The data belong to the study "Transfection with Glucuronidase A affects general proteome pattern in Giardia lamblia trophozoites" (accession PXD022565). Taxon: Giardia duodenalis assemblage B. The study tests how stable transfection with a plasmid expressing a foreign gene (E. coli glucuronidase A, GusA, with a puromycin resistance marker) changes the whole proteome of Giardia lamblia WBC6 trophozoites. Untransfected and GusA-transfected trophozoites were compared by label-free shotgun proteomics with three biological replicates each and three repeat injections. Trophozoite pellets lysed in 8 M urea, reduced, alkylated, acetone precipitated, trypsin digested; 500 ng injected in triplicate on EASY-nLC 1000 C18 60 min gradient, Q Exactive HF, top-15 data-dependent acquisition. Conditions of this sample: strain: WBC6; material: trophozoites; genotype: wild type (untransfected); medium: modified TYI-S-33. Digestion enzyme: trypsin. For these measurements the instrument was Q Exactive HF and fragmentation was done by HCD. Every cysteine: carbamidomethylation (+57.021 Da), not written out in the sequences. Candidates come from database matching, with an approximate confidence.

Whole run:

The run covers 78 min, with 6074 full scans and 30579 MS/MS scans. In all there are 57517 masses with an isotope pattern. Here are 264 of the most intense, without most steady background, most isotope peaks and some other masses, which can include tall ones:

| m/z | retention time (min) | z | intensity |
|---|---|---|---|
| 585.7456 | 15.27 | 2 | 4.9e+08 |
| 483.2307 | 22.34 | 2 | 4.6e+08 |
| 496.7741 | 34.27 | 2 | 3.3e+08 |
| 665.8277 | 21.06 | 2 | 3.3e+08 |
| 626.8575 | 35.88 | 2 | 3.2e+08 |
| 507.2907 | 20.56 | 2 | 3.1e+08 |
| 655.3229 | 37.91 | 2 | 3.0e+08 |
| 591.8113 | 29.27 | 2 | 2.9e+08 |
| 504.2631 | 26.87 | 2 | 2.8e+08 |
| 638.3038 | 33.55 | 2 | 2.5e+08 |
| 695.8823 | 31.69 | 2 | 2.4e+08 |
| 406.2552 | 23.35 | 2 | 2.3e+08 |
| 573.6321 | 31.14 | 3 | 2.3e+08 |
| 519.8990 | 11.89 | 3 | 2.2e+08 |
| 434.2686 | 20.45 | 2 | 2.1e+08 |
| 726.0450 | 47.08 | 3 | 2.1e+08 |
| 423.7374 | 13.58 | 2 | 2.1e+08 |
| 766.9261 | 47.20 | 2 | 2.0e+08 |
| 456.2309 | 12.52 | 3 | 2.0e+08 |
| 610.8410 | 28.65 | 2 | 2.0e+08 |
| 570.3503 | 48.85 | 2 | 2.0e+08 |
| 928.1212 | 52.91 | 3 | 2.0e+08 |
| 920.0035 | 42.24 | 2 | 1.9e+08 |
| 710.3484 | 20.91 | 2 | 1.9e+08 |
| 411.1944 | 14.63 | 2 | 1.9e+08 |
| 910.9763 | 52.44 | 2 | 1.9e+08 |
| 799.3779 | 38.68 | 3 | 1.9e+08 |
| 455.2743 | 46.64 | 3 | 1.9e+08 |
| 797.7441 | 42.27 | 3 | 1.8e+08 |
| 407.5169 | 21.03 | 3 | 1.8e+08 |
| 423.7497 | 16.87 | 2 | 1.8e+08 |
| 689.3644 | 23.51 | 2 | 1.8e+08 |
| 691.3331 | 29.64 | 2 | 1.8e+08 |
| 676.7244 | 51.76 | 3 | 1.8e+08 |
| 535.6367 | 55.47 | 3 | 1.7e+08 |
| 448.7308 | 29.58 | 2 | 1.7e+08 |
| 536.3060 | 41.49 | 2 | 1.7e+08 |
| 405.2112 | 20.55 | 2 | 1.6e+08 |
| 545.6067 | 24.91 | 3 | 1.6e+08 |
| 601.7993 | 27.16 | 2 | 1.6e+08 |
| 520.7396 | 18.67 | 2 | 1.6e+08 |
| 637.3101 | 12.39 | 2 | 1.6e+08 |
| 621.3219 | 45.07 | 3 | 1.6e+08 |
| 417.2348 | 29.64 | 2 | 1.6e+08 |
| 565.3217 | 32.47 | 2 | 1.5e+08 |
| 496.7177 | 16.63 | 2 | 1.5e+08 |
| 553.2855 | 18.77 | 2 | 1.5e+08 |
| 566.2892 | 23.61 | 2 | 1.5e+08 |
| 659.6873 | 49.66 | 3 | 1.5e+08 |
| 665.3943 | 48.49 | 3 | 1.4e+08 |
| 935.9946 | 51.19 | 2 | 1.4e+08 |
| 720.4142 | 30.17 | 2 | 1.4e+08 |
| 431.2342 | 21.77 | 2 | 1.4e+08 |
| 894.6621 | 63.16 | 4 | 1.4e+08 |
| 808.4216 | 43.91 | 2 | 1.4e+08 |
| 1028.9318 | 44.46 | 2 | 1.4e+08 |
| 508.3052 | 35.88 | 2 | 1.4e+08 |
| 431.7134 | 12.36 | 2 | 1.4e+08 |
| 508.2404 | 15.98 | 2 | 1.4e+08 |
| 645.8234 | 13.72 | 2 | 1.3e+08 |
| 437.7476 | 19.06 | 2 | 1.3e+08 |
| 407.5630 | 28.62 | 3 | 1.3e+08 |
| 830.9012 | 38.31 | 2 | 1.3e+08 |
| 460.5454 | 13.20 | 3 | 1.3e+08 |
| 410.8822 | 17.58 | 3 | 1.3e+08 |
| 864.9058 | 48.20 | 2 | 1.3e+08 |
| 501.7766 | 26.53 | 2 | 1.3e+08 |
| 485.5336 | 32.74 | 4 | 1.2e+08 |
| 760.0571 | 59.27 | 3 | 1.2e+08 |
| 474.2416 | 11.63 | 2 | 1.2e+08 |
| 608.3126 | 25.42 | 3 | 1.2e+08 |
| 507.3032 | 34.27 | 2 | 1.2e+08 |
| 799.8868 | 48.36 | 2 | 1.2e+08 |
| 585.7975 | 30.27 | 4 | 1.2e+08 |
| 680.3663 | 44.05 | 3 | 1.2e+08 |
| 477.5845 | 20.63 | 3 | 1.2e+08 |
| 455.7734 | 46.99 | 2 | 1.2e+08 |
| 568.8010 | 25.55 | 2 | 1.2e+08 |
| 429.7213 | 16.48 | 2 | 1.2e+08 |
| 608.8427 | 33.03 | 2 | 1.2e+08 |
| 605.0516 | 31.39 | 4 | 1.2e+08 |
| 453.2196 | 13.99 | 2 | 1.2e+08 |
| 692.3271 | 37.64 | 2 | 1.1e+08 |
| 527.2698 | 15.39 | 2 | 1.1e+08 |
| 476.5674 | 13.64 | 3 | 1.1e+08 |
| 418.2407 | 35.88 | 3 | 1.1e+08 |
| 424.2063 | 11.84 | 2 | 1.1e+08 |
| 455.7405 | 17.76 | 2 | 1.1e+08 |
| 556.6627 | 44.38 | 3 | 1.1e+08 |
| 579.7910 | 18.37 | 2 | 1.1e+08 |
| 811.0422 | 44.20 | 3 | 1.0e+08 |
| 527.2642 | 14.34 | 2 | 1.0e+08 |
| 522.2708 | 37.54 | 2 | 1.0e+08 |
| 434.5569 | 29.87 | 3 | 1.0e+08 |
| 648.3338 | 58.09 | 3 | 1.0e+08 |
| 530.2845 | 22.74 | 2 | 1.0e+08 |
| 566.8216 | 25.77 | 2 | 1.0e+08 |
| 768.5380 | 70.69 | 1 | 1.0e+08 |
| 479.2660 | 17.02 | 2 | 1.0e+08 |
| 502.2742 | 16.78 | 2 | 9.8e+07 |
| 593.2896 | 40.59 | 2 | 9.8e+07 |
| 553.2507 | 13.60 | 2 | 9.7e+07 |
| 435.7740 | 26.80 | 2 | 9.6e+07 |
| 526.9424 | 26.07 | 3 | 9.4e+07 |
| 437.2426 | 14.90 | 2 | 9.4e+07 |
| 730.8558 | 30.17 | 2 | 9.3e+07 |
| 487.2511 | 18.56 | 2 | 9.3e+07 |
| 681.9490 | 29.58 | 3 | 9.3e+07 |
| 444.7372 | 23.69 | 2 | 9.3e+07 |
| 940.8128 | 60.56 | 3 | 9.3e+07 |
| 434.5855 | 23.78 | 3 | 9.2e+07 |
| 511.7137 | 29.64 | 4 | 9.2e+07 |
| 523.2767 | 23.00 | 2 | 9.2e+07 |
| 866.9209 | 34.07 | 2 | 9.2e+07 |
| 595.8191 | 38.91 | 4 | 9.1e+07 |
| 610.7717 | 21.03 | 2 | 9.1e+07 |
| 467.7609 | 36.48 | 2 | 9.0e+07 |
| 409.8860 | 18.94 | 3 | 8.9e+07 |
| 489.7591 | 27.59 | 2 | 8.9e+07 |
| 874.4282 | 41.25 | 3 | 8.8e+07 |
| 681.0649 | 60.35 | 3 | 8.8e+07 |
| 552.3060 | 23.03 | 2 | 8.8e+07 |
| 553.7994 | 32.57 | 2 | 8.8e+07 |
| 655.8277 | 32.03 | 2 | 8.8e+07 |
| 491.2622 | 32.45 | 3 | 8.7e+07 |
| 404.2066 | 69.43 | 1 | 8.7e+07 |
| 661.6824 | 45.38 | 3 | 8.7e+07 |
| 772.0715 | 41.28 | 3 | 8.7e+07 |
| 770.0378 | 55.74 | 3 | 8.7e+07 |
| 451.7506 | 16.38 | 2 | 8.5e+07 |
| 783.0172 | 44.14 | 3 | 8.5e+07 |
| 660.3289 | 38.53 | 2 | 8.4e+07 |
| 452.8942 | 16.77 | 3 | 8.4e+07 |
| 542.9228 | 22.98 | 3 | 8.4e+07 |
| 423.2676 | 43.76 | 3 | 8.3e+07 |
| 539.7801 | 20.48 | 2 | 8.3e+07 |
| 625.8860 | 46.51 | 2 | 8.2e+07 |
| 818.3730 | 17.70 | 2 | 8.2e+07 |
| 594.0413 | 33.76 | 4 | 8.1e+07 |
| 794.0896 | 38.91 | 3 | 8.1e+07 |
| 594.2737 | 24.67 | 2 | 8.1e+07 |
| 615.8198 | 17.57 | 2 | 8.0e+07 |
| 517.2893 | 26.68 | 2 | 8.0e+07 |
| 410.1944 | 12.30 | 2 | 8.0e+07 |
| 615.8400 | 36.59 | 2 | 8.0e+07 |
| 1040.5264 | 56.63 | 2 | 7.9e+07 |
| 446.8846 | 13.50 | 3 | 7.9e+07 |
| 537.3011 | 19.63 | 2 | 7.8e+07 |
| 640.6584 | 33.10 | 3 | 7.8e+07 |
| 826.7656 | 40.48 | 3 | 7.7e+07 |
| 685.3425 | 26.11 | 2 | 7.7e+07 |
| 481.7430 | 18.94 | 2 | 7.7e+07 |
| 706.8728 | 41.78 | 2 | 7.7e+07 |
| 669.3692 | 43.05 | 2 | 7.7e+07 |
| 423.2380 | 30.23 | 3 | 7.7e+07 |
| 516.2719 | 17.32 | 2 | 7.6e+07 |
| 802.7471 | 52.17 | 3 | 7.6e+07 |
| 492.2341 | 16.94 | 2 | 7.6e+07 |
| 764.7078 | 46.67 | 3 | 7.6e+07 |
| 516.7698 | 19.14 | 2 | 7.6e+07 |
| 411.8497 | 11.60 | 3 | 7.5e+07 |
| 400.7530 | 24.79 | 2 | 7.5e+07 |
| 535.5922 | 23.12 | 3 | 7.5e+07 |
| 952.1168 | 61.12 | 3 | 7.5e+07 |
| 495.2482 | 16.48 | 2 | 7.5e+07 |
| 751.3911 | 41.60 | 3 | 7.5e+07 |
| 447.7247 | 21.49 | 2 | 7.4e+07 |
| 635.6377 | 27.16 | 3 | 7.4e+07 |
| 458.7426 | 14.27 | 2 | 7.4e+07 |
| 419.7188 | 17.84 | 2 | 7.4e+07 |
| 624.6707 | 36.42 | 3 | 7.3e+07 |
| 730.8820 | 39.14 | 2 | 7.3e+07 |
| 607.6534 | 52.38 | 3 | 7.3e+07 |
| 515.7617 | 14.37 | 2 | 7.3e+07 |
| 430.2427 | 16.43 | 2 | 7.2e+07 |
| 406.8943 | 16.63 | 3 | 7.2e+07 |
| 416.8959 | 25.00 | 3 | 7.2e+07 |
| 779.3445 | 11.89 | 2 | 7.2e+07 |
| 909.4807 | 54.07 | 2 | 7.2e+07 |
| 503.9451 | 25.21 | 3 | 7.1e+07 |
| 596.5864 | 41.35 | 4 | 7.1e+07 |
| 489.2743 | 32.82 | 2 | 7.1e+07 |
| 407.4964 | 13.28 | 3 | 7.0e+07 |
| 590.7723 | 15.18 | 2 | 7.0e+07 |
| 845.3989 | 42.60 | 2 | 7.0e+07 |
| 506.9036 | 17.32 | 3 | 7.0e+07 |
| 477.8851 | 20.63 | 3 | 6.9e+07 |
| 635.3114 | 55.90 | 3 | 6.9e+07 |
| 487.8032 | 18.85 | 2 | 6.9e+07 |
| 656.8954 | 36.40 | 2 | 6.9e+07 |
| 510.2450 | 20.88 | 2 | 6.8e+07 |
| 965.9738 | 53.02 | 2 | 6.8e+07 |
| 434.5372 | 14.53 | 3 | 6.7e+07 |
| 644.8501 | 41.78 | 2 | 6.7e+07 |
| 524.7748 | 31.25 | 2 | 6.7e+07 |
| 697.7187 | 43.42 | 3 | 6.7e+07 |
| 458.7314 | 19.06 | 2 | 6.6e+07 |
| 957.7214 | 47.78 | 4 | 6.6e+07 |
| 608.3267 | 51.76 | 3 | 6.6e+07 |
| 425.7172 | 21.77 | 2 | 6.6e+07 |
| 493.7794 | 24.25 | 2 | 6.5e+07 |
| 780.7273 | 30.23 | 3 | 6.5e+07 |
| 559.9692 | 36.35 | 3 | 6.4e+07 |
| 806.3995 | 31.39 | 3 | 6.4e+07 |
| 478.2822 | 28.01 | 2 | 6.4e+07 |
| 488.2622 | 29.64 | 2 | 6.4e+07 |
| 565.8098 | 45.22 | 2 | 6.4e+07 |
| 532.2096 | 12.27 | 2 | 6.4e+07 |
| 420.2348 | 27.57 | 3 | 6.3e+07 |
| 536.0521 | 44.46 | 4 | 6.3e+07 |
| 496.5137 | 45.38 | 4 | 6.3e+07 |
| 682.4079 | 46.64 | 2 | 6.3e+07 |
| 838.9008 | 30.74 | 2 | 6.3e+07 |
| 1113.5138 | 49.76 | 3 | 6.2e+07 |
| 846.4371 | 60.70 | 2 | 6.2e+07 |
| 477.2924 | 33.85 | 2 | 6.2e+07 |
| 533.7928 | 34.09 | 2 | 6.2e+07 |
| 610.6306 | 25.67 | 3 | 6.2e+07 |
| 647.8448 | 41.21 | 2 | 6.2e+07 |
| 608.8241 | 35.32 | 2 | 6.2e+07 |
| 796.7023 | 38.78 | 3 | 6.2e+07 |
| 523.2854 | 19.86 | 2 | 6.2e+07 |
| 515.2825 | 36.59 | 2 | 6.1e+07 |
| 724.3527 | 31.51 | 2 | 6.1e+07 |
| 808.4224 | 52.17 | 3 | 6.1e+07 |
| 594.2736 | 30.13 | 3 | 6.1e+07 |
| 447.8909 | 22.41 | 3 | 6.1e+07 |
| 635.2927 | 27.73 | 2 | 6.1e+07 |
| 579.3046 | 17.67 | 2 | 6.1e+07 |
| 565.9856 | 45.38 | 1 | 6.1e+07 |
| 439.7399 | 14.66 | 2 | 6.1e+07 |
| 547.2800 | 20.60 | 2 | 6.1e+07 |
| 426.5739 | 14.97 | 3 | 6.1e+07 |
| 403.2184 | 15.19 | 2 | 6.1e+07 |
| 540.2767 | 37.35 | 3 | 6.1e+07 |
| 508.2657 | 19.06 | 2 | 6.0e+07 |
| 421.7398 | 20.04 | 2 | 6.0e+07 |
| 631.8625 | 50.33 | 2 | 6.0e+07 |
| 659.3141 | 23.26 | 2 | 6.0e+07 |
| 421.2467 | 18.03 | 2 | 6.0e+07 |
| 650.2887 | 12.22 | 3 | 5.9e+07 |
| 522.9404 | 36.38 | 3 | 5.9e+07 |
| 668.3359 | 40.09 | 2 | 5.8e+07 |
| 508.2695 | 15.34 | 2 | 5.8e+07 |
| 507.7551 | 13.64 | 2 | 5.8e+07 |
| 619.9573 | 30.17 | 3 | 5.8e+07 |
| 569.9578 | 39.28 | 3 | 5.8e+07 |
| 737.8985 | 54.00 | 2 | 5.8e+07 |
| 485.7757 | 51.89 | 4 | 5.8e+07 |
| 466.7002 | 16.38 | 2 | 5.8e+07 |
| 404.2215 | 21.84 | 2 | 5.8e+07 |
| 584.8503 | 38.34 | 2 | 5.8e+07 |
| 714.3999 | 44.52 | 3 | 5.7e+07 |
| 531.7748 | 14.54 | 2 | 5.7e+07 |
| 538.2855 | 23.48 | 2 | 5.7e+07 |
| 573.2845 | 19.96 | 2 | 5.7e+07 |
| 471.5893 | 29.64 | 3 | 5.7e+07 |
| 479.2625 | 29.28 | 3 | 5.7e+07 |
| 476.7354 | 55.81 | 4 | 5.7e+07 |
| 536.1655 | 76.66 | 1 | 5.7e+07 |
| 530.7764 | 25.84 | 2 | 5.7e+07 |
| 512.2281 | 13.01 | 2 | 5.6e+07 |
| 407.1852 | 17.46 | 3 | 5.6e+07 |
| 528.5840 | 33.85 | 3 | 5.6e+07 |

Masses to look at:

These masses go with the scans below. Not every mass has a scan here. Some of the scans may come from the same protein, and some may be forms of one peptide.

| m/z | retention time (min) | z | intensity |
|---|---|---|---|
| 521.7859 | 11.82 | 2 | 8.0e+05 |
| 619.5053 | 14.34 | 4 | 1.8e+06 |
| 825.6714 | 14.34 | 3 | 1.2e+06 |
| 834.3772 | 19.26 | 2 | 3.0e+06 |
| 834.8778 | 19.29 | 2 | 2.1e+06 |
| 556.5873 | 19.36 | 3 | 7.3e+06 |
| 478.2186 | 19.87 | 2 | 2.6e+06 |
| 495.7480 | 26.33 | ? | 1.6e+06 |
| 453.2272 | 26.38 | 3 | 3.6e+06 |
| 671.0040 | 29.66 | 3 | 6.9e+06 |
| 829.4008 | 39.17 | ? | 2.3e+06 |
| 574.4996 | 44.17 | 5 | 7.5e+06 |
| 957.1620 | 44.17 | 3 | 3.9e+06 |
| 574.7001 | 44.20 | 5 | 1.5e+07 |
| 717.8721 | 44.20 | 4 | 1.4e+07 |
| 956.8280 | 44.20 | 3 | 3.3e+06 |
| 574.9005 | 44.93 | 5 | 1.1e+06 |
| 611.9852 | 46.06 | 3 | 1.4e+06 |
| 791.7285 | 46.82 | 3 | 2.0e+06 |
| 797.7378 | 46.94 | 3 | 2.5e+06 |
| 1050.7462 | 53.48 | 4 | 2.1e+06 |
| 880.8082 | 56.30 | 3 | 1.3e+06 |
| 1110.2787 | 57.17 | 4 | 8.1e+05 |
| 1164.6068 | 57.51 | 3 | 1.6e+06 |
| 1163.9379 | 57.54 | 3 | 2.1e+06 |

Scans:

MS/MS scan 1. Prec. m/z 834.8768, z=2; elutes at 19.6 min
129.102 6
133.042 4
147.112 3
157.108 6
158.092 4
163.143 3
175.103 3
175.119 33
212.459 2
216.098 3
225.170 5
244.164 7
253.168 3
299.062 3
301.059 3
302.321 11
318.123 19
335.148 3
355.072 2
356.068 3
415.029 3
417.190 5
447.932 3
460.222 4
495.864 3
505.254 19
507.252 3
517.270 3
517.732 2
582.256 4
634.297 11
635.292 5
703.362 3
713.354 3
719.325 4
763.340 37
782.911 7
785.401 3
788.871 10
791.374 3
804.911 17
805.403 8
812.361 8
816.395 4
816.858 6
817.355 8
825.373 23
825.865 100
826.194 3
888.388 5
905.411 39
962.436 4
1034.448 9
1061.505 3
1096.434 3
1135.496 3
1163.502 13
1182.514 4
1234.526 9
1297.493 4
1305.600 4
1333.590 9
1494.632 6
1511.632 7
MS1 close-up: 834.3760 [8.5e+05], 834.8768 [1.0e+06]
Assignment: RITNSMSDEEAVCR at M+1
Certainty: very strong
Explained peaks: 133.042 imm. C(cam); 157.108 y1-H2O; 158.092 y1-NH3; 175.119 y1; 216.098 int TN; 253.168 b2-NH3; 318.123 y2-NH3; 335.148 y2; 417.190 y3-NH3; 505.254 y4; 517.732 b9(2+); 582.256 b10(2+); 634.297 y5; 703.362 b6; 763.340 y6; 825.373 precursor-H2O(2+); 825.865 precursor-NH3(2+); 888.388 b8-NH3; 905.411 b8; 1034.448 b9; 1096.434 y9; 1135.496 a10; 1163.502 b10; 1234.526 b11; 1297.493 y11; 1305.600 a12; 1333.590 b12; 1494.632 y13-NH3; 1511.632 y13

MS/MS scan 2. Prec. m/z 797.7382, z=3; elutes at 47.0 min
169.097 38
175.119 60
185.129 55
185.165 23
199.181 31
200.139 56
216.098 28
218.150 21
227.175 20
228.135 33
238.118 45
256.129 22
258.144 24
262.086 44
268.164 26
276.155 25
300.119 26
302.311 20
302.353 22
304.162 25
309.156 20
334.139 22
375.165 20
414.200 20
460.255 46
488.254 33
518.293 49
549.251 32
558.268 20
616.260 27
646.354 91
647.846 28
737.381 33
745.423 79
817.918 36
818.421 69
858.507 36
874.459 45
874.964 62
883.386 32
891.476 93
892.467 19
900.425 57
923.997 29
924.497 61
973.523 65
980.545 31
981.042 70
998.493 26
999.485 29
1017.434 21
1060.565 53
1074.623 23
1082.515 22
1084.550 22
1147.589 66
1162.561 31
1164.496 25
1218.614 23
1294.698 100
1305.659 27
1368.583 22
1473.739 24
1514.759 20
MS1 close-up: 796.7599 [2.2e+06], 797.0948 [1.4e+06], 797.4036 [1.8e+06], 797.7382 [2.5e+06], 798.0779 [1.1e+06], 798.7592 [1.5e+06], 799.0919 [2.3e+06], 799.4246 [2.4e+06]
Assignment: AIQNM[Oxidation]GDGLPASASSDLVQTIER at M+2
Certainty: moderate
Other contenders: AIQN[Deamidated]M[Oxidation]GDGLPASASSDLVQTIER at M+1 (very weak)
A deamidated peptide is hard to tell from a heavier isotope of the unmodified one.
Explained peaks (best match): 175.119 y1; 185.129 b2; 238.118 int PAS-H2O; 256.129 int PAS; 268.164 int GLP; 304.162 y2; 414.200 int PASAS; 518.293 y4; 646.354 y5; 737.381 y14(2+); 745.423 y6; 858.507 y7; 973.523 y8; 1060.565 y9; 1147.589 y10; 1218.614 y11; 1305.659 y12; 1473.739 y14

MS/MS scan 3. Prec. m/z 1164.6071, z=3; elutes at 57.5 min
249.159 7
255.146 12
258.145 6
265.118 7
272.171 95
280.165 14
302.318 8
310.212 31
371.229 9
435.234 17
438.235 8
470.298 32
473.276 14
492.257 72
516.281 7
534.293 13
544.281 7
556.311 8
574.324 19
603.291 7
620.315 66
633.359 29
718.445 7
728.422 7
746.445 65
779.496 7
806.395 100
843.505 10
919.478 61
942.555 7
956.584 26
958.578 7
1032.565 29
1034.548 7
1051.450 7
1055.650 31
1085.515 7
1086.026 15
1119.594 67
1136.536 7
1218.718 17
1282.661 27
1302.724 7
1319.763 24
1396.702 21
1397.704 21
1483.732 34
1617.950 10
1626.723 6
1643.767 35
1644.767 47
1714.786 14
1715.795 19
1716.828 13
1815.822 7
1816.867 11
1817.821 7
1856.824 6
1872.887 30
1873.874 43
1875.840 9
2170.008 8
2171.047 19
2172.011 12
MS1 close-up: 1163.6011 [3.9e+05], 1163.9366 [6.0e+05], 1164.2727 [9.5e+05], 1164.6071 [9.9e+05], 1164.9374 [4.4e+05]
Assignment: YLKEVLPIVYTPTVGTACSNYSLLWQGYPR at M+3
Certainty: very strong
Explained peaks: 249.159 a2; 255.146 y2-NH3; 258.145 int KE; 265.118 int YT; 272.171 y2; 310.212 int VLP; 371.229 int LKE; 435.234 y3; 470.298 int LKEV; 473.276 int PIVY; 492.257 y4; 516.281 b4-H2O; 534.293 b4; 574.324 int PIVYT; 603.291 y5-NH3; 620.315 y5; 633.359 b5; 718.445 a6; 746.445 b6; 806.395 y6; 843.505 b7; 919.478 y7; 956.584 b8; 1032.565 y8; 1055.650 b9; 1085.515 y19(2+); 1086.026 y19(2+) M+1; 1119.594 y9; 1218.718 b10; 1282.661 y10; 1302.724 b11-NH3; 1319.763 b11; 1396.702 y11; 1397.704 y11 M+1; 1483.732 y12; 1626.723 y13-NH3; 1643.767 y13; 1644.767 y13 M+1; 1714.786 y14; 1715.795 y14 M+1; 1872.887 y16; 1873.874 y16 M+1

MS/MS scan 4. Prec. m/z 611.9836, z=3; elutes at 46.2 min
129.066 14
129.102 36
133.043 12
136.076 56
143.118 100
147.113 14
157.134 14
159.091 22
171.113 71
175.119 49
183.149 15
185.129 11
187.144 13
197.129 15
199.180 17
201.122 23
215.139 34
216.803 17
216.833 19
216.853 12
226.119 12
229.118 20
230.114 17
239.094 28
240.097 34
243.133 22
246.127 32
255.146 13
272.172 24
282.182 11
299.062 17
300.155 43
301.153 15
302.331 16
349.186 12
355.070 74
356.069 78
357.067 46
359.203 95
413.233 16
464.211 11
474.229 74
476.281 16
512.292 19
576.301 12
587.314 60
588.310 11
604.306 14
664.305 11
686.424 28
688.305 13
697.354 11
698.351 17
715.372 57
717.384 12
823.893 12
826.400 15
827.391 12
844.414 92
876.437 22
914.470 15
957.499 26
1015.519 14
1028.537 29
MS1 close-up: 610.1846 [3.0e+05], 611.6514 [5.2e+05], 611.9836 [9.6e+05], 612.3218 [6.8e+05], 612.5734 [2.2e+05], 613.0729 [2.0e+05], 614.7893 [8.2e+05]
Assignment: AVELYTQAIEQLDSPR at M+1
Certainty: very strong
Explained peaks: 136.076 imm. Y; 143.118 a2; 157.134 int AI-CO; 171.113 b2; 175.119 y1; 185.129 int AI; 201.122 int VE-CO; 215.139 int EL-CO; 229.118 int VE; 230.114 int TQ; 243.133 int EL; 255.146 y2-NH3; 272.172 y2; 300.155 b3; 301.153 int TQA; 349.186 y6-H2O(2+); 359.203 y3; 464.211 int YTQA; 474.229 y4; 576.301 b5; 587.314 y5; 698.351 y6-NH3; 715.372 y6; 826.400 y7-H2O; 827.391 y7-NH3; 844.414 y7; 876.437 b8; 957.499 y8; 1028.537 y9

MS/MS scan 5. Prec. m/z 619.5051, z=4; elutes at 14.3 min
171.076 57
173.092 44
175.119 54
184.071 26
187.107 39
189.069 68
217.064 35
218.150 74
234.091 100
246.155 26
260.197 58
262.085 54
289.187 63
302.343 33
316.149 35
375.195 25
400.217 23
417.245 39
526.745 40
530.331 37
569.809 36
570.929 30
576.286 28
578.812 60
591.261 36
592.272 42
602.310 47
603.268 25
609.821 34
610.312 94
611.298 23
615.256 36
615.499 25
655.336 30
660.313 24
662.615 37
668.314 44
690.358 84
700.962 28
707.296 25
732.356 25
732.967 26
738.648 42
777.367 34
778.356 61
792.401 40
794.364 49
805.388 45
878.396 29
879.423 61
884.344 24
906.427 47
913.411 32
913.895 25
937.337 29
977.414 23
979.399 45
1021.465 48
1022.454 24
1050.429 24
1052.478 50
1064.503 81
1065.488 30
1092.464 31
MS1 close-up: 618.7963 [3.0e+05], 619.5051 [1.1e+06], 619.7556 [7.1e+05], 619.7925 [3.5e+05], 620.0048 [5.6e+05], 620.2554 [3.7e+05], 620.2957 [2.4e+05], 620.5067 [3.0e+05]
Assignment: CTNNCDSCKGEKDTDCLQAAK
Certainty: very strong
Explained peaks: 218.150 y2; 234.091 a2; 262.085 b2; 289.187 y3; 400.217 y4-NH3; 417.245 y4; 530.331 y5; 570.929 y15(3+); 615.256 precursor-NH3(4+); 662.615 y17(3+); 668.314 y12(2+); 690.358 y6; 732.356 y13(2+); 738.648 y19(3+); 805.388 y7; 906.427 y8; 913.411 y16(2+); 1021.465 y9; 1050.429 y18(2+)
Looks chimeric with: SVEMHHEELK (2+, m/z 619.79): 187.107 b2; 260.197 y2; 316.149 b3; 655.336 y5; 792.401 y6; 1052.478 y8

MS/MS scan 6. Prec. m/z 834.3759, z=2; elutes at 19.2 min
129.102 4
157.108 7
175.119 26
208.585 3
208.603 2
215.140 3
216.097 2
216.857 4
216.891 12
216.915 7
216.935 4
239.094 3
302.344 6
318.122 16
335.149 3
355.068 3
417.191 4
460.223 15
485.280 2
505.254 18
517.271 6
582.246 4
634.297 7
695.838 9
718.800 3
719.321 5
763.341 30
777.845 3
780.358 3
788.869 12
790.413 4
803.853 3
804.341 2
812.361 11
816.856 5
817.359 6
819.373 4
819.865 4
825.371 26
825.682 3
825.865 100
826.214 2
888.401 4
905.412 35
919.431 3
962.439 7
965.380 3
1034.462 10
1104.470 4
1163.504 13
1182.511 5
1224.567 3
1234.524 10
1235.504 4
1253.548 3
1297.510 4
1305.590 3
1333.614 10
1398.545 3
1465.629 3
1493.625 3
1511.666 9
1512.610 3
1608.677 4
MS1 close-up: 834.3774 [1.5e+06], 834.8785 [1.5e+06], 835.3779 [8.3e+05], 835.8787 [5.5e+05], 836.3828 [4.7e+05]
Assignment: RITNSMSDEEAVCR
Certainty: very strong
Explained peaks: 157.108 y1-H2O; 175.119 y1; 215.140 int IT; 216.097 int TN; 318.122 y2-NH3; 335.149 y2; 417.191 y3-NH3; 485.280 b4; 505.254 y4; 582.246 b10(2+); 634.297 y5; 763.341 y6; 825.371 precursor-H2O(2+); 825.865 precursor-NH3(2+); 888.401 b8-NH3; 905.412 b8; 965.380 y8; 1034.462 b9; 1163.504 b10; 1234.524 b11; 1297.510 y11; 1333.614 b12; 1398.545 y12; 1465.629 a13; 1493.625 b13; 1511.666 y13

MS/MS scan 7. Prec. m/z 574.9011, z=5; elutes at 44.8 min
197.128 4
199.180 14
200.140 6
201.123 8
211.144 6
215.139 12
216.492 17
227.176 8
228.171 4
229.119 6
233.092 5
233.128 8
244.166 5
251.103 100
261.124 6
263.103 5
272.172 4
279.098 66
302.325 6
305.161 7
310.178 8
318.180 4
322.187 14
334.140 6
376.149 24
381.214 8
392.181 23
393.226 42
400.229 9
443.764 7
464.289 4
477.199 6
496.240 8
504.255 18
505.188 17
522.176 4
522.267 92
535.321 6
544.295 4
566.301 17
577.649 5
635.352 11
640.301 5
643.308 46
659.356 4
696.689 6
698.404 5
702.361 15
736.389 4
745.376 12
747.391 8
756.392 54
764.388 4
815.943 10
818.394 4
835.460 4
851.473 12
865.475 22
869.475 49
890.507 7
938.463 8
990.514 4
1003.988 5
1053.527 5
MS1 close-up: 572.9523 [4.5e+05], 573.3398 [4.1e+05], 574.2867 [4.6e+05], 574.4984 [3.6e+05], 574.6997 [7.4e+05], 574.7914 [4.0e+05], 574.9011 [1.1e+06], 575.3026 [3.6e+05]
Assignment: KVELIDYEHLRPHVPYDEIEAFR at M+2
Certainty: strong
Explained peaks: 211.144 b2-NH3; 228.171 b2; 305.161 y2-NH3; 318.180 y5(2+); 322.187 y2; 376.149 int PYD; 392.181 int IDY; 393.226 y3; 504.255 y4-H2O; 522.267 y4; 544.295 b13(3+); 635.352 y5; 698.404 b6; 702.361 b17(3+); 745.376 b18(3+); 764.388 y6; 815.943 b13(2+); 865.475 b14(2+); 990.514 b8

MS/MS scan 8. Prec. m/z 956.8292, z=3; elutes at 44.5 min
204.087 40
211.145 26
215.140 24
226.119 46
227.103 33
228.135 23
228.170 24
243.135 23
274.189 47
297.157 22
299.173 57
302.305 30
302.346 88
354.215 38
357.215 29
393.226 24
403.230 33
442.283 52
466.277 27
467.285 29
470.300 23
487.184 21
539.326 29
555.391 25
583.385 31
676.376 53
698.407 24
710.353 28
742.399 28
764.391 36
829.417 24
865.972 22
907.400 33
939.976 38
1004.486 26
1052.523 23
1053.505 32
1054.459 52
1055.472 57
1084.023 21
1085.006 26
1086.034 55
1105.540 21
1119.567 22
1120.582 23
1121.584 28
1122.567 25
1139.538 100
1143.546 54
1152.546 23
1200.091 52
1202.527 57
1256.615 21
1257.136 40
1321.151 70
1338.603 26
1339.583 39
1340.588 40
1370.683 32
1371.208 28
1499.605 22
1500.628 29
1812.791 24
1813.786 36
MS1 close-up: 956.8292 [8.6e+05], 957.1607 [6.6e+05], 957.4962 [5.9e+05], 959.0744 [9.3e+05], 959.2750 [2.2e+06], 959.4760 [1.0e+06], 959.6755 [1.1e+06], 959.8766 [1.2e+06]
Assignment: KVELIDYEHLRPHVPYDEIEAFR
Certainty: very strong
Explained peaks: 211.145 b2-NH3; 228.170 b2; 357.215 b3; 393.226 y3; 470.300 b4; 583.385 b5; 698.407 b6; 764.391 y6; 939.976 y15(2+); 1004.486 y16(2+); 1086.034 y17(2+); 1139.538 y9; 1143.546 y18(2+); 1200.091 y19(2+); 1256.615 y20(2+); 1321.151 y21(2+); 1370.683 y22(2+)

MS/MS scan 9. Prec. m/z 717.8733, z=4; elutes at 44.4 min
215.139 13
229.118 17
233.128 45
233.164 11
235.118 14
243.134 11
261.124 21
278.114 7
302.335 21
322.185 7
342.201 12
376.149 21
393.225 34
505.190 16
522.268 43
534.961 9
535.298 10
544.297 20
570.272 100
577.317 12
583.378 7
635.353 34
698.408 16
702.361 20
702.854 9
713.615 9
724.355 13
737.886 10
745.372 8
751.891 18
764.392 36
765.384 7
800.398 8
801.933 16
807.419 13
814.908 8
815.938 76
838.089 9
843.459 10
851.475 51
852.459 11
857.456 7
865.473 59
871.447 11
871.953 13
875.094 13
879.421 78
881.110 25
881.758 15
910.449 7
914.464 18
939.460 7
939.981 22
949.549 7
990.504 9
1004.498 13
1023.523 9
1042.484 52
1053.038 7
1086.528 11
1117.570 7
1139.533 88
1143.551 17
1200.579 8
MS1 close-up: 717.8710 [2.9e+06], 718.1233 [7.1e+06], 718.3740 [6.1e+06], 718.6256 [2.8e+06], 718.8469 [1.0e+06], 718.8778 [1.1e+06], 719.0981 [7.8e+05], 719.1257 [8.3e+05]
Same neutral mass as scan 8, in a different charge state and at about the same time. Shared peaks include that scan's b5, b6, y3, y6, y9, y15(2+), y16(2+) and y18(2+).
Assignment: KVELIDYEHLRPHVPYDEIEAFR
Certainty: very strong
Explained peaks: 215.139 int EL-CO; 229.118 int VE; 233.128 int PY-CO; 235.118 int PH; 243.134 int EL; 261.124 int PY; 322.185 y2; 342.201 int VEL; 376.149 int PYD; 393.225 y3; 505.190 int PYDE; 522.268 y4; 544.297 b13(3+); 570.272 y9(2+); 577.317 b14(3+); 583.378 b5; 635.353 y5; 698.408 b6; 702.361 b17(3+); 713.615 precursor-NH3(4+); 724.355 y17(3+); 745.372 b18(3+); 764.392 y6; 800.398 y19(3+); 807.419 b13-NH3(2+); 814.908 y13(2+); 815.938 b13(2+); 838.089 y20(3+); 843.459 b7-H2O; 865.473 b14(2+); 871.447 y14(2+); 871.953 y14(2+) M+1; 879.421 y7; 881.110 y21(3+); 939.981 y15(2+); 990.504 b8; 1004.498 y16(2+); 1042.484 y8; 1053.038 b17(2+); 1117.570 b18(2+); 1139.533 y9; 1143.551 y18(2+)

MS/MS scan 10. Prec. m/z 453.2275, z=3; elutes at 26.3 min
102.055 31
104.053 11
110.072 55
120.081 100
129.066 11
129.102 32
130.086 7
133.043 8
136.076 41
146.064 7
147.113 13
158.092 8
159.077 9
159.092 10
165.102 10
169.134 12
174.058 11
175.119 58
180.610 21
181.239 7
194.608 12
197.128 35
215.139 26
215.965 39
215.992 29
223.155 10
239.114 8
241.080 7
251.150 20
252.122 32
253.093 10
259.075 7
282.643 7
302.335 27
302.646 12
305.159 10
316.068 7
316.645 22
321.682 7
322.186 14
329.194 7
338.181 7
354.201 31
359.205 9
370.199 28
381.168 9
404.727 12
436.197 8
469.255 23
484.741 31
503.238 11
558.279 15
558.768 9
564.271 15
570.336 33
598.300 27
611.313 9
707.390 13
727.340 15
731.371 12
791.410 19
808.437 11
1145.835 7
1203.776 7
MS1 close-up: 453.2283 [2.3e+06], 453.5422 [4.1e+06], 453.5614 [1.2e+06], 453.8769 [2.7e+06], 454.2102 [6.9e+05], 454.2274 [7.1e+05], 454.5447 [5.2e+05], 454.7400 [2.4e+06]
Assignment: EIFCTHGGAPLR
Certainty: very strong
Explained peaks: 102.055 a1; 110.072 imm. H; 120.081 imm. F; 133.043 imm. C(cam); 158.092 y1-NH3; 175.119 y1; 215.139 a2; 354.201 y7(2+); 404.727 y8(2+); 484.741 y9(2+); 558.279 y10(2+); 570.336 y6; 707.390 y7; 791.410 y8-NH3; 808.437 y8
Looks chimeric with: HLHDEEEFFR (3+, m/z 453.54): 251.150 b2; 322.186 y2; 469.255 y3; 503.238 b4; 598.300 y4; 727.340 y5

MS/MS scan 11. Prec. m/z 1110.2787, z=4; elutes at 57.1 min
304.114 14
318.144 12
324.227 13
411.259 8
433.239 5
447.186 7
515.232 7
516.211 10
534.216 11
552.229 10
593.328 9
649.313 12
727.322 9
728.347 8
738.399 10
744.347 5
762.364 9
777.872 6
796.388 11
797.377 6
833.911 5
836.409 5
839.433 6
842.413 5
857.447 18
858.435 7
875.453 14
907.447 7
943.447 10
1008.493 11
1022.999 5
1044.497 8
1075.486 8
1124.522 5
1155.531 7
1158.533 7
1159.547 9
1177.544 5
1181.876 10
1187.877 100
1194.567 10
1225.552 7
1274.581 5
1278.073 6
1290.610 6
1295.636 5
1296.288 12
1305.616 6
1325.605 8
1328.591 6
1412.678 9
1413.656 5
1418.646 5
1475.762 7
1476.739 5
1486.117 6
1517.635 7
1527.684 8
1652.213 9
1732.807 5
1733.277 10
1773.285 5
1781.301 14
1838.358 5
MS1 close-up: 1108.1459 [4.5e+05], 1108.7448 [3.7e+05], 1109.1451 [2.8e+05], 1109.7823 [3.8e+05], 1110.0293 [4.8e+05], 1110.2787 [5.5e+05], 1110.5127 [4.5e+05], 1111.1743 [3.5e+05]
Assignment: no confident match

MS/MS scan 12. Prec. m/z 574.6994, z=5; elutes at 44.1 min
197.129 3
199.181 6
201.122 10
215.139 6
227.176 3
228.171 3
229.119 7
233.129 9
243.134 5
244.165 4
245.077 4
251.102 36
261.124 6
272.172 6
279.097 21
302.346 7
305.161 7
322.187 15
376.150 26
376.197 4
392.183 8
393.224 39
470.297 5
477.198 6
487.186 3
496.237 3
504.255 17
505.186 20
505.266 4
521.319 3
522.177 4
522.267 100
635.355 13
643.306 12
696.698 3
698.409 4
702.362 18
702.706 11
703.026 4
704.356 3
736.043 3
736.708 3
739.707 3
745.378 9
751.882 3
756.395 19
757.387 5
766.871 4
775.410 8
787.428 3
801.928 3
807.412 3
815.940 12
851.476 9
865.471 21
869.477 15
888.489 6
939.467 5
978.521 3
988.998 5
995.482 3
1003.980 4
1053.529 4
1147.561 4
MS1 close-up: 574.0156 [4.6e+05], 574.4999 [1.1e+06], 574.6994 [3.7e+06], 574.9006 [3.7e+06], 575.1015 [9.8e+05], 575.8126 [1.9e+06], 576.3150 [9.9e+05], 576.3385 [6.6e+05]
Assignment: KVELIDYEHLRPHVPYDEIEAFR at M+1
Certainty: strong
Explained peaks: 197.129 int VP; 199.181 int LI-CO; 201.122 int VE-CO; 215.139 int EL-CO; 227.176 int LI; 228.171 b2; 229.119 int VE; 233.129 int PY-CO; 243.134 int EL; 245.077 int DE; 251.102 int DY-CO; 261.124 int PY; 279.097 int DY; 305.161 y2-NH3; 322.187 y2; 376.150 int PYD; 376.197 y3-NH3; 392.183 int IDY; 393.224 y3; 470.297 b4; 504.255 y4-H2O; 505.266 int LIDY; 522.267 y4; 635.355 y5; 698.409 b6; 702.362 b17(3+); 745.378 b18(3+); 815.940 b13(2+); 865.471 b14(2+)

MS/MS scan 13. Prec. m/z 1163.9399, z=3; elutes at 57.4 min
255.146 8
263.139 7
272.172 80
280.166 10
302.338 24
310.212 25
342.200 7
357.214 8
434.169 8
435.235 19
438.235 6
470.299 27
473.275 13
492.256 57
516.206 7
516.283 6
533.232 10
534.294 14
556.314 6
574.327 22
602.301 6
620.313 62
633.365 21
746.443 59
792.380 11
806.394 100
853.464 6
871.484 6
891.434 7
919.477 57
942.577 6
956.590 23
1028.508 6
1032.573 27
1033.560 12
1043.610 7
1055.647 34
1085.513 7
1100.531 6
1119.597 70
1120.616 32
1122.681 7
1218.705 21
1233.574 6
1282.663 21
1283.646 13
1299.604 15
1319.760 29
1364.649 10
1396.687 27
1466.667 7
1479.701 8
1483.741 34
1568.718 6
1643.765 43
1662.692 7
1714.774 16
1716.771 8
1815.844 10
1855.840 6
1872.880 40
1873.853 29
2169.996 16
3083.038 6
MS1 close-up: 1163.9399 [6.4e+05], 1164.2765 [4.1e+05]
Assignment: YLKEVLPIVYTPTVGTACSNYSLLWQGYPR at M+1
Certainty: very strong
Explained peaks: 255.146 y2-NH3; 263.139 int VY; 272.172 y2; 310.212 int VLP; 342.200 int EVL; 357.214 int KEV; 435.235 y3; 470.299 int LKEV; 473.275 int PIVY; 492.256 y4; 516.283 b4-H2O; 534.294 b4; 574.327 int PIVYT; 620.313 y5; 633.365 b5; 746.443 b6; 806.394 y6; 919.477 y7; 956.590 b8; 1032.573 y8; 1055.647 b9; 1085.513 y19(2+); 1119.597 y9; 1218.705 b10; 1282.663 y10; 1319.760 b11; 1396.687 y11; 1483.741 y12; 1643.765 y13; 1714.774 y14; 1815.844 y15; 1855.840 y16-NH3; 1872.880 y16; 2169.996 y19

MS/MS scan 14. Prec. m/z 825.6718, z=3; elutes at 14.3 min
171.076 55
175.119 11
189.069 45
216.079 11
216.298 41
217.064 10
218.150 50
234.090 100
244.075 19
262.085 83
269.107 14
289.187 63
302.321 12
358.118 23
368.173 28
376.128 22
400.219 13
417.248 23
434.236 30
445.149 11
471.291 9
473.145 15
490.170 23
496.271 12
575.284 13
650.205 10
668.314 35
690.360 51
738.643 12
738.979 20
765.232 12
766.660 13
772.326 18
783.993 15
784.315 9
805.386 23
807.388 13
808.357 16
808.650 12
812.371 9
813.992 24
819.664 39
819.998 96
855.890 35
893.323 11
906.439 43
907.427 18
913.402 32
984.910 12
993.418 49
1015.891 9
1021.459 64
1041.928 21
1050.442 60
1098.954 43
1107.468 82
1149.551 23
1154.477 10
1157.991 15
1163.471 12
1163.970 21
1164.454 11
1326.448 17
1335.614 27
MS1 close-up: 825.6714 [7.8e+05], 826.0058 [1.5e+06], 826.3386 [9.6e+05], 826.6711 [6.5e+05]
Same neutral mass as scan 5, at another charge and at about the same time. Shared peaks include that scan's y6, y7, y8, y9, y12(2+), y16(2+), y18(2+) and y19(3+).
Assignment: CTNNCDSCKGEKDTDCLQAAK
Certainty: very strong
Explained peaks: 218.150 y2; 234.090 a2; 244.075 b2-H2O; 262.085 b2; 289.187 y3; 358.118 b3-H2O; 376.128 b3; 400.219 y4-NH3; 417.248 y4; 473.145 b4-NH3; 490.170 b4; 575.284 y10(2+); 650.205 b5; 668.314 y12(2+); 690.360 y6; 738.643 y19(3+); 738.979 y19(3+) M+1; 765.232 b6; 772.326 y20(3+); 805.386 y7; 812.371 y14(2+); 819.664 precursor-H2O(3+); 819.998 precursor-NH3(3+); 855.890 y15(2+); 893.323 b15(2+); 906.439 y8; 913.402 y16(2+); 984.910 y17-NH3(2+); 993.418 y17(2+); 1021.459 y9; 1041.928 y18-NH3(2+); 1050.442 y18(2+); 1098.954 y19-NH3(2+); 1107.468 y19(2+); 1149.551 y10; 1157.991 y20(2+); 1326.448 b11; 1335.614 y12

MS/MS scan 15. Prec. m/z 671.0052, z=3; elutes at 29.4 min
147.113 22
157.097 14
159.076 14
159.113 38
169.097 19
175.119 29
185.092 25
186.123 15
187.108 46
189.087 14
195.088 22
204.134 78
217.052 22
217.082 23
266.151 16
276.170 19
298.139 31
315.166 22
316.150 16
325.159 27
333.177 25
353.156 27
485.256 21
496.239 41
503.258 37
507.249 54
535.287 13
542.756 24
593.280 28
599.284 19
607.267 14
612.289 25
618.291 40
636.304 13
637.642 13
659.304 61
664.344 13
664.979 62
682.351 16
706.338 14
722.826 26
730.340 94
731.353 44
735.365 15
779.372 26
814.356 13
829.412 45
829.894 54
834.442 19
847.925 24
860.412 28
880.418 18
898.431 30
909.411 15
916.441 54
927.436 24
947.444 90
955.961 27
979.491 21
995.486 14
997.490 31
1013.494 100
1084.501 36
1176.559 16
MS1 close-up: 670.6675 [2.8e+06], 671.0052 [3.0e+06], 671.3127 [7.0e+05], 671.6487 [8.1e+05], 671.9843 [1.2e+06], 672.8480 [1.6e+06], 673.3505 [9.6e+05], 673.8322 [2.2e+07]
Assignment: unidentified
Several fragments fit a peptide of similar m/z: SAGHTISCIHSELDQAER (3+, m/z 670.98): 159.076 b2; 175.119 y1; 353.156 b4; 503.258 y4; 814.356 b8; 860.412 y7; 927.436 b9; 947.444 y8; 1084.501 y9

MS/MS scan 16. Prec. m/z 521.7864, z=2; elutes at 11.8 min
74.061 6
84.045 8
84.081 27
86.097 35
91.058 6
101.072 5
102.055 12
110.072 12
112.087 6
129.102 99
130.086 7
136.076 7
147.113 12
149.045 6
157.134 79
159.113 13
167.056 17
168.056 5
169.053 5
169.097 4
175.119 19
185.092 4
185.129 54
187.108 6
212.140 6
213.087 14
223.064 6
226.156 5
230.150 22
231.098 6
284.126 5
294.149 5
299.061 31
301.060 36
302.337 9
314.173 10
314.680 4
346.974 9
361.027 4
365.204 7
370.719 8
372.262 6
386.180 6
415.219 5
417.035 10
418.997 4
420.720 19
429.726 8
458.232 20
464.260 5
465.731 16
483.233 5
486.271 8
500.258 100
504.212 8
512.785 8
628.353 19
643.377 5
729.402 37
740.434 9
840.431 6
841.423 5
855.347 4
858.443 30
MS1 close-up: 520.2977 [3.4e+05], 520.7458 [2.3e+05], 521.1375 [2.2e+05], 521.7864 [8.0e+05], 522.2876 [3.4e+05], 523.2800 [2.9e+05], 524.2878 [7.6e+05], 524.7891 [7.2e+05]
Assignment: ALETKPNNR
Certainty: very strong
Explained peaks: 74.061 imm. T; 84.045 imm. E-H2O; 84.081 imm. K-NH3; 86.097 imm. L/I; 102.055 imm. E; 112.087 imm. R-NH3; 157.134 a2; 175.119 y1; 185.129 b2; 212.140 int TK-H2O; 213.087 int ET-H2O; 226.156 int KP; 230.150 int TK; 231.098 int ET; 314.173 b3; 314.680 y5(2+); 365.204 y6(2+); 386.180 y3-NH3; 415.219 b4; 420.720 y7-H2O(2+); 429.726 y7(2+); 483.233 y4-NH3; 486.271 y8(2+); 500.258 y4; 512.785 precursor-H2O(2+); 628.353 y5; 729.402 y6; 840.431 y7-H2O; 841.423 y7-NH3; 858.443 y7

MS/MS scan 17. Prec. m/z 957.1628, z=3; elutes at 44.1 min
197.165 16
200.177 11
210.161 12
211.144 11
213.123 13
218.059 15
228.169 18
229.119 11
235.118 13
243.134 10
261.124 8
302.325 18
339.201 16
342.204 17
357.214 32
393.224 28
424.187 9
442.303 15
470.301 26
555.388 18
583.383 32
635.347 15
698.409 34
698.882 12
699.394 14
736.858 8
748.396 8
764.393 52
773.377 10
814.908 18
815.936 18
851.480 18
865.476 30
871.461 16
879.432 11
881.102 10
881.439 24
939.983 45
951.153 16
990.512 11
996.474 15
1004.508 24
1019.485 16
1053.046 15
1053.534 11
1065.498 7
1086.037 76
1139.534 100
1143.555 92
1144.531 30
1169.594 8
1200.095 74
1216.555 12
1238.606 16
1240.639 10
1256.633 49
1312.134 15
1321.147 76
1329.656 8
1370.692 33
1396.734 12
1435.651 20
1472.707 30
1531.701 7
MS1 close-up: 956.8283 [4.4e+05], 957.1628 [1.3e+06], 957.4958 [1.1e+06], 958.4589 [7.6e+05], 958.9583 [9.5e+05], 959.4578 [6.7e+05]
Assignment: KVELIDYEHLRPHVPYDEIEAFR at M+1
Certainty: very strong
Explained peaks: 200.177 a2; 210.161 b2-H2O; 211.144 b2-NH3; 228.169 b2; 229.119 int VE; 235.118 int PH; 243.134 int EL; 261.124 int PY; 339.201 b3-H2O; 342.204 int VEL; 357.214 b3; 393.224 y3; 442.303 a4; 470.301 b4; 555.388 a5; 583.383 b5; 635.347 y5; 698.409 b6; 698.882 b11(2+); 736.858 y12(2+); 764.393 y6; 814.908 y13(2+); 815.936 b13(2+); 865.476 b14(2+); 871.461 y14(2+); 879.432 y7; 881.102 y21(3+); 881.439 y21(3+) M+1; 939.983 y15(2+); 951.153 precursor-NH3(3+); 990.512 b8; 1004.508 y16(2+); 1053.046 b17(2+); 1086.037 y17(2+); 1139.534 y9; 1143.555 y18(2+); 1200.095 y19(2+); 1238.606 y10; 1240.639 b10; 1256.633 y20(2+); 1312.134 y21-H2O(2+); 1321.147 y21(2+); 1370.692 y22(2+); 1396.734 b11; 1472.707 y12

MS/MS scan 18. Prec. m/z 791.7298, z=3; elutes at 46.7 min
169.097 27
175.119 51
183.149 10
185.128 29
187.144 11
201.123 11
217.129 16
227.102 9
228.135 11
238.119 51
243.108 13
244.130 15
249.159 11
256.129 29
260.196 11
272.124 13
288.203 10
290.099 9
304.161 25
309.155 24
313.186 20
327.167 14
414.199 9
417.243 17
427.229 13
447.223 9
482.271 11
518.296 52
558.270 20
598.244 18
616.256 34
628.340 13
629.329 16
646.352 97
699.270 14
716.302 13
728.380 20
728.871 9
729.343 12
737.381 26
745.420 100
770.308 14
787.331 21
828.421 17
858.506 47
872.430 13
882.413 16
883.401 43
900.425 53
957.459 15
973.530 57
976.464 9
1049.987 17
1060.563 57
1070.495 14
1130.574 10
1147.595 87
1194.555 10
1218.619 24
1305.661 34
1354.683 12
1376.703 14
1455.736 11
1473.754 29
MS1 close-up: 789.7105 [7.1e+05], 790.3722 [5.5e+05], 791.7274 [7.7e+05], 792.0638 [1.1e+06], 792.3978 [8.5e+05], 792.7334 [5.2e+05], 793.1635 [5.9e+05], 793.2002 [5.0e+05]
Assignment: AIQNMGDGLPASASSDLVQTIER
Certainty: very strong
Explained peaks: 169.097 int PA; 175.119 y1; 185.128 b2; 228.135 int VQ; 238.119 int PAS-H2O; 243.108 int QN; 256.129 int PAS; 290.099 int SSD; 304.161 y2; 313.186 b3; 327.167 int PASA; 414.199 int PASAS; 417.243 y3; 427.229 b4; 518.296 y4; 558.270 b5; 628.340 y5-H2O; 629.329 y5-NH3; 646.352 y5; 728.871 y14-NH3(2+); 737.381 y14(2+); 745.420 y6; 770.308 b8-NH3; 858.506 y7; 872.430 a9; 882.413 b9-H2O; 883.401 b9-NH3; 900.425 b9; 973.530 y8; 1060.563 y9; 1130.574 y10-NH3; 1147.595 y10; 1305.661 y12; 1376.703 y13; 1455.736 y14-H2O; 1473.754 y14

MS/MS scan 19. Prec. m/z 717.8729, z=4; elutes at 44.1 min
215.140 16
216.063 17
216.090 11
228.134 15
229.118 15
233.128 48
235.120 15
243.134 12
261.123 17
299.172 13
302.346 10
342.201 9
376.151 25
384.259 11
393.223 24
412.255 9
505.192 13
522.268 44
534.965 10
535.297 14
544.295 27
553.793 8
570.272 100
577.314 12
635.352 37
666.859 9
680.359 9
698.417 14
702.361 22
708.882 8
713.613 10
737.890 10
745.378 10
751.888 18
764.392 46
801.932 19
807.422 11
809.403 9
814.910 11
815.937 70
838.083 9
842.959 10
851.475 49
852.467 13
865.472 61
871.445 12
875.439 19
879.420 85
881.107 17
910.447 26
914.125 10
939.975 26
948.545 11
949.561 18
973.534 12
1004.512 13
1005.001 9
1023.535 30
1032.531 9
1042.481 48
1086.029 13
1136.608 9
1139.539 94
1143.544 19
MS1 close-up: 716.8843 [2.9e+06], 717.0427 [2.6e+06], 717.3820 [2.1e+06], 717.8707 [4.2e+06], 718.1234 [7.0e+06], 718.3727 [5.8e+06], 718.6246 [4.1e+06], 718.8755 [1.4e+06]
The same precursor as scan 9 and at about the same time. The peaks in common include that scan's y9(2+), y13(2+), y14(2+), y15(2+), y16(2+), y18(2+), y20(3+) and y21(3+).
Assignment: KVELIDYEHLRPHVPYDEIEAFR
Certainty: very strong
Explained peaks: 215.140 int EL-CO; 229.118 int VE; 233.128 int PY-CO; 235.120 int PH; 243.134 int EL; 261.123 int PY; 342.201 int VEL; 376.151 int PYD; 393.223 y3; 505.192 int PYDE; 522.268 y4; 544.295 b13(3+); 570.272 y9(2+); 577.314 b14(3+); 635.352 y5; 698.417 b6; 702.361 b17(3+); 713.613 precursor-NH3(4+); 745.378 b18(3+); 764.392 y6; 807.422 b13-NH3(2+); 814.910 y13(2+); 815.937 b13(2+); 838.083 y20(3+); 865.472 b14(2+); 871.445 y14(2+); 879.420 y7; 881.107 y21(3+); 914.125 y22(3+); 939.975 y15(2+); 1004.512 y16(2+); 1042.481 y8; 1086.029 y17(2+); 1139.539 y9; 1143.544 y18(2+)
Looks chimeric with: VGAAILTESGEIFK (2+, m/z 717.90): 228.134 b3; 299.172 b4; 412.255 b5; 680.359 y6; 809.403 y7; 910.447 y8; 1023.535 y9

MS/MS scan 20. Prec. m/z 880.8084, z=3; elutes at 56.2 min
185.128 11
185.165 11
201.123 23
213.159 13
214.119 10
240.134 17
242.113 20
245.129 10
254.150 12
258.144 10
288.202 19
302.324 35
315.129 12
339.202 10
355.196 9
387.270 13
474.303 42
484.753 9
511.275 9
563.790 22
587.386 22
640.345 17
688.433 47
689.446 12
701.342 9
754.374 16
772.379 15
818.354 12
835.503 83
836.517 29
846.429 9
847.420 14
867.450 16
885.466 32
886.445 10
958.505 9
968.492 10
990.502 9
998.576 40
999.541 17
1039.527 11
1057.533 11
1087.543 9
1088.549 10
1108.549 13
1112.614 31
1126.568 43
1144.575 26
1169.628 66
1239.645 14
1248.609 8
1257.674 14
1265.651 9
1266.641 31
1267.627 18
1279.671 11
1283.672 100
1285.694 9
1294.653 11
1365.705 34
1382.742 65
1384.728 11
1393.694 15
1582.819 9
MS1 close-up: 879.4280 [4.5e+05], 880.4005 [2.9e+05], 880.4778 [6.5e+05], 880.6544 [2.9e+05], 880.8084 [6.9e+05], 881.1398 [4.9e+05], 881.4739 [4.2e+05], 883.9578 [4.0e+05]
Assignment: EKTVAGDAITASIVNGNYFTLSVLR at M+1
Certainty: very strong
Explained peaks: 185.128 int AI; 185.165 int IV-CO; 201.123 int TV; 213.159 int IV; 214.119 int VN; 240.134 b2-H2O; 258.144 b2; 288.202 y2; 315.129 int AGDA; 387.270 y3; 474.303 y4; 484.753 b10-H2O(2+); 563.790 b12-H2O(2+); 587.386 y5; 688.433 y6; 701.342 b7; 754.374 b8-H2O; 772.379 b8; 835.503 y7; 867.450 b9-H2O; 885.466 b9; 968.492 b10-H2O; 998.576 y8; 1039.527 b11-H2O; 1112.614 y9; 1126.568 b12-H2O; 1144.575 b12; 1169.628 y10; 1239.645 b13-H2O; 1257.674 b13; 1265.651 y11-H2O; 1266.641 y11-NH3; 1283.672 y11; 1365.705 y12-NH3; 1382.742 y12

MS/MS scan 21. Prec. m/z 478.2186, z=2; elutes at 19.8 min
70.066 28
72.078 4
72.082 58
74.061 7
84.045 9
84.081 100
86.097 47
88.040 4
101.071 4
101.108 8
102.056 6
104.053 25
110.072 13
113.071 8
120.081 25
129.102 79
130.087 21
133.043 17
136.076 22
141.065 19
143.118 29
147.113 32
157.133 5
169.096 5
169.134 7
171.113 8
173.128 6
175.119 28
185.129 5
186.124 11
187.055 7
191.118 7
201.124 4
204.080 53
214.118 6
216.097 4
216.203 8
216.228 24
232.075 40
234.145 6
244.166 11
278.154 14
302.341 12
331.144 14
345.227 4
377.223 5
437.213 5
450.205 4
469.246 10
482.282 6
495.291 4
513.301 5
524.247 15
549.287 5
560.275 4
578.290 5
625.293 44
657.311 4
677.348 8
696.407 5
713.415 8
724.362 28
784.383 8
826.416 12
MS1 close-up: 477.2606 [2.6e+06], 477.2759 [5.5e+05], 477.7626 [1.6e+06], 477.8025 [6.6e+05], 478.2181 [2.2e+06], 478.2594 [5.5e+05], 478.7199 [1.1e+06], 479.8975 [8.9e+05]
Assignment: CAVTSFDR
Certainty: very strong
Explained peaks: 72.082 imm. V; 74.061 imm. T; 88.040 imm. D; 120.081 imm. F; 133.043 a1; 175.119 y1; 204.080 a2; 232.075 b2; 331.144 b3; 437.213 y3; 524.247 y4; 625.293 y5; 724.362 y6

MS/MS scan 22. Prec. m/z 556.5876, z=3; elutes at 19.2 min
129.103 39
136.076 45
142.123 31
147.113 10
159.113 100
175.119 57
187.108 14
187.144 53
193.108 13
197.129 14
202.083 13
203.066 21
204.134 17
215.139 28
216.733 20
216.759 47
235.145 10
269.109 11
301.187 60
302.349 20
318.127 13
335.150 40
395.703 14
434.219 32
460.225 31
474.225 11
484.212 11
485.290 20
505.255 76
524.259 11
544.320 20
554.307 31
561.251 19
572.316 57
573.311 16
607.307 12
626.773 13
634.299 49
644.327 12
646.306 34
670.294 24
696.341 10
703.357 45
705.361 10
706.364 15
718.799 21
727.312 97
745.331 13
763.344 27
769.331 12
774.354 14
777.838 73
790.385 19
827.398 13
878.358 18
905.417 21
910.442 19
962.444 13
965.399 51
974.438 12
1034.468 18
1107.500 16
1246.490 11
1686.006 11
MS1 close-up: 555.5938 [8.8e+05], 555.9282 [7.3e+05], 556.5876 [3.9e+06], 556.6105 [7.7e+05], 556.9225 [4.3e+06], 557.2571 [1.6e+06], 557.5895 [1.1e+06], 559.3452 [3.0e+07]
The same neutral mass as scan 6, in a different charge state and at about the same time. Shared peaks include that scan's b8, b9, y1, y2, y4, y5, y6 and y8.
Assignment: RITNSMSDEEAVCR
Certainty: very strong
Explained peaks: 175.119 y1; 318.127 y2-NH3; 335.150 y2; 395.703 b7(2+); 434.219 y3; 485.290 b4; 505.255 y4; 544.320 a5; 554.307 b5-H2O; 572.316 b5; 634.299 y5; 703.357 b6; 745.331 y6-H2O; 763.344 y6; 790.385 b7; 878.358 y7; 905.417 b8; 965.399 y8; 1034.468 b9

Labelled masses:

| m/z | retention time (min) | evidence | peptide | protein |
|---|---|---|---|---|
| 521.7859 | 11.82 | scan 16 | ALETKPNNR | Serine/threonine-protein phosphatase (A0A132NQR8) |
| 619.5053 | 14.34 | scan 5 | CTNNCDSCKGEKDTDCLQAAK | - |
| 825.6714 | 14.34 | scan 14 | CTNNCDSCKGEKDTDCLQAAK | - |
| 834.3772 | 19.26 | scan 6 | RITNSMSDEEAVCR | - |
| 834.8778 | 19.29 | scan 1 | RITNSMSDEEAVCR at M+1 | - |
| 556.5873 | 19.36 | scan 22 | RITNSMSDEEAVCR | - |
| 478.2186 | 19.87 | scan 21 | CAVTSFDR | - |
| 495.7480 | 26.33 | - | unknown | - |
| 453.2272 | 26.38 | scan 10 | EIFCTHGGAPLR | Serine/threonine-protein phosphatase (A0A132NQR8) |
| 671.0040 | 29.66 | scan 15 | unknown | - |
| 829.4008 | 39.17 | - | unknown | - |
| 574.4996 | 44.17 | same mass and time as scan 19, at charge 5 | KVELIDYEHLRPHVPYDEIEAFR | - |
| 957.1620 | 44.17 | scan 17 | KVELIDYEHLRPHVPYDEIEAFR at M+1 | - |
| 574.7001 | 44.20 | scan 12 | KVELIDYEHLRPHVPYDEIEAFR at M+1 | - |
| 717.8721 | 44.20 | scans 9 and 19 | KVELIDYEHLRPHVPYDEIEAFR | - |
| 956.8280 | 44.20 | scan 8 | KVELIDYEHLRPHVPYDEIEAFR | - |
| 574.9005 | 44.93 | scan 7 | KVELIDYEHLRPHVPYDEIEAFR at M+2 | - |
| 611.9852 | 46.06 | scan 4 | AVELYTQAIEQLDSPR at M+1 | Serine/threonine-protein phosphatase (A0A132NQR8) |
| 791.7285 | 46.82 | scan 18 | AIQNMGDGLPASASSDLVQTIER | - |
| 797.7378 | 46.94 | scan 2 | AIQNM[Oxidation]GDGLPASASSDLVQTIER at M+2 (uncertain) | - |
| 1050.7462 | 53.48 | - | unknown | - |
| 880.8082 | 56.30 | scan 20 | EKTVAGDAITASIVNGNYFTLSVLR at M+1 | - |
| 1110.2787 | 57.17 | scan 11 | unknown | - |
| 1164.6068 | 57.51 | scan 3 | YLKEVLPIVYTPTVGTACSNYSLLWQGYPR at M+3 | - |
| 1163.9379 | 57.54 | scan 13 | YLKEVLPIVYTPTVGTACSNYSLLWQGYPR at M+1 | - |

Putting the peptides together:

- Scans 4, 10 and 16: 3 peptides of Serine/threonine-protein phosphatase (QR46_3599, A0A132NQR8). These scans cover residues 21-36, 97-105 and 369-380 of its 516 residues.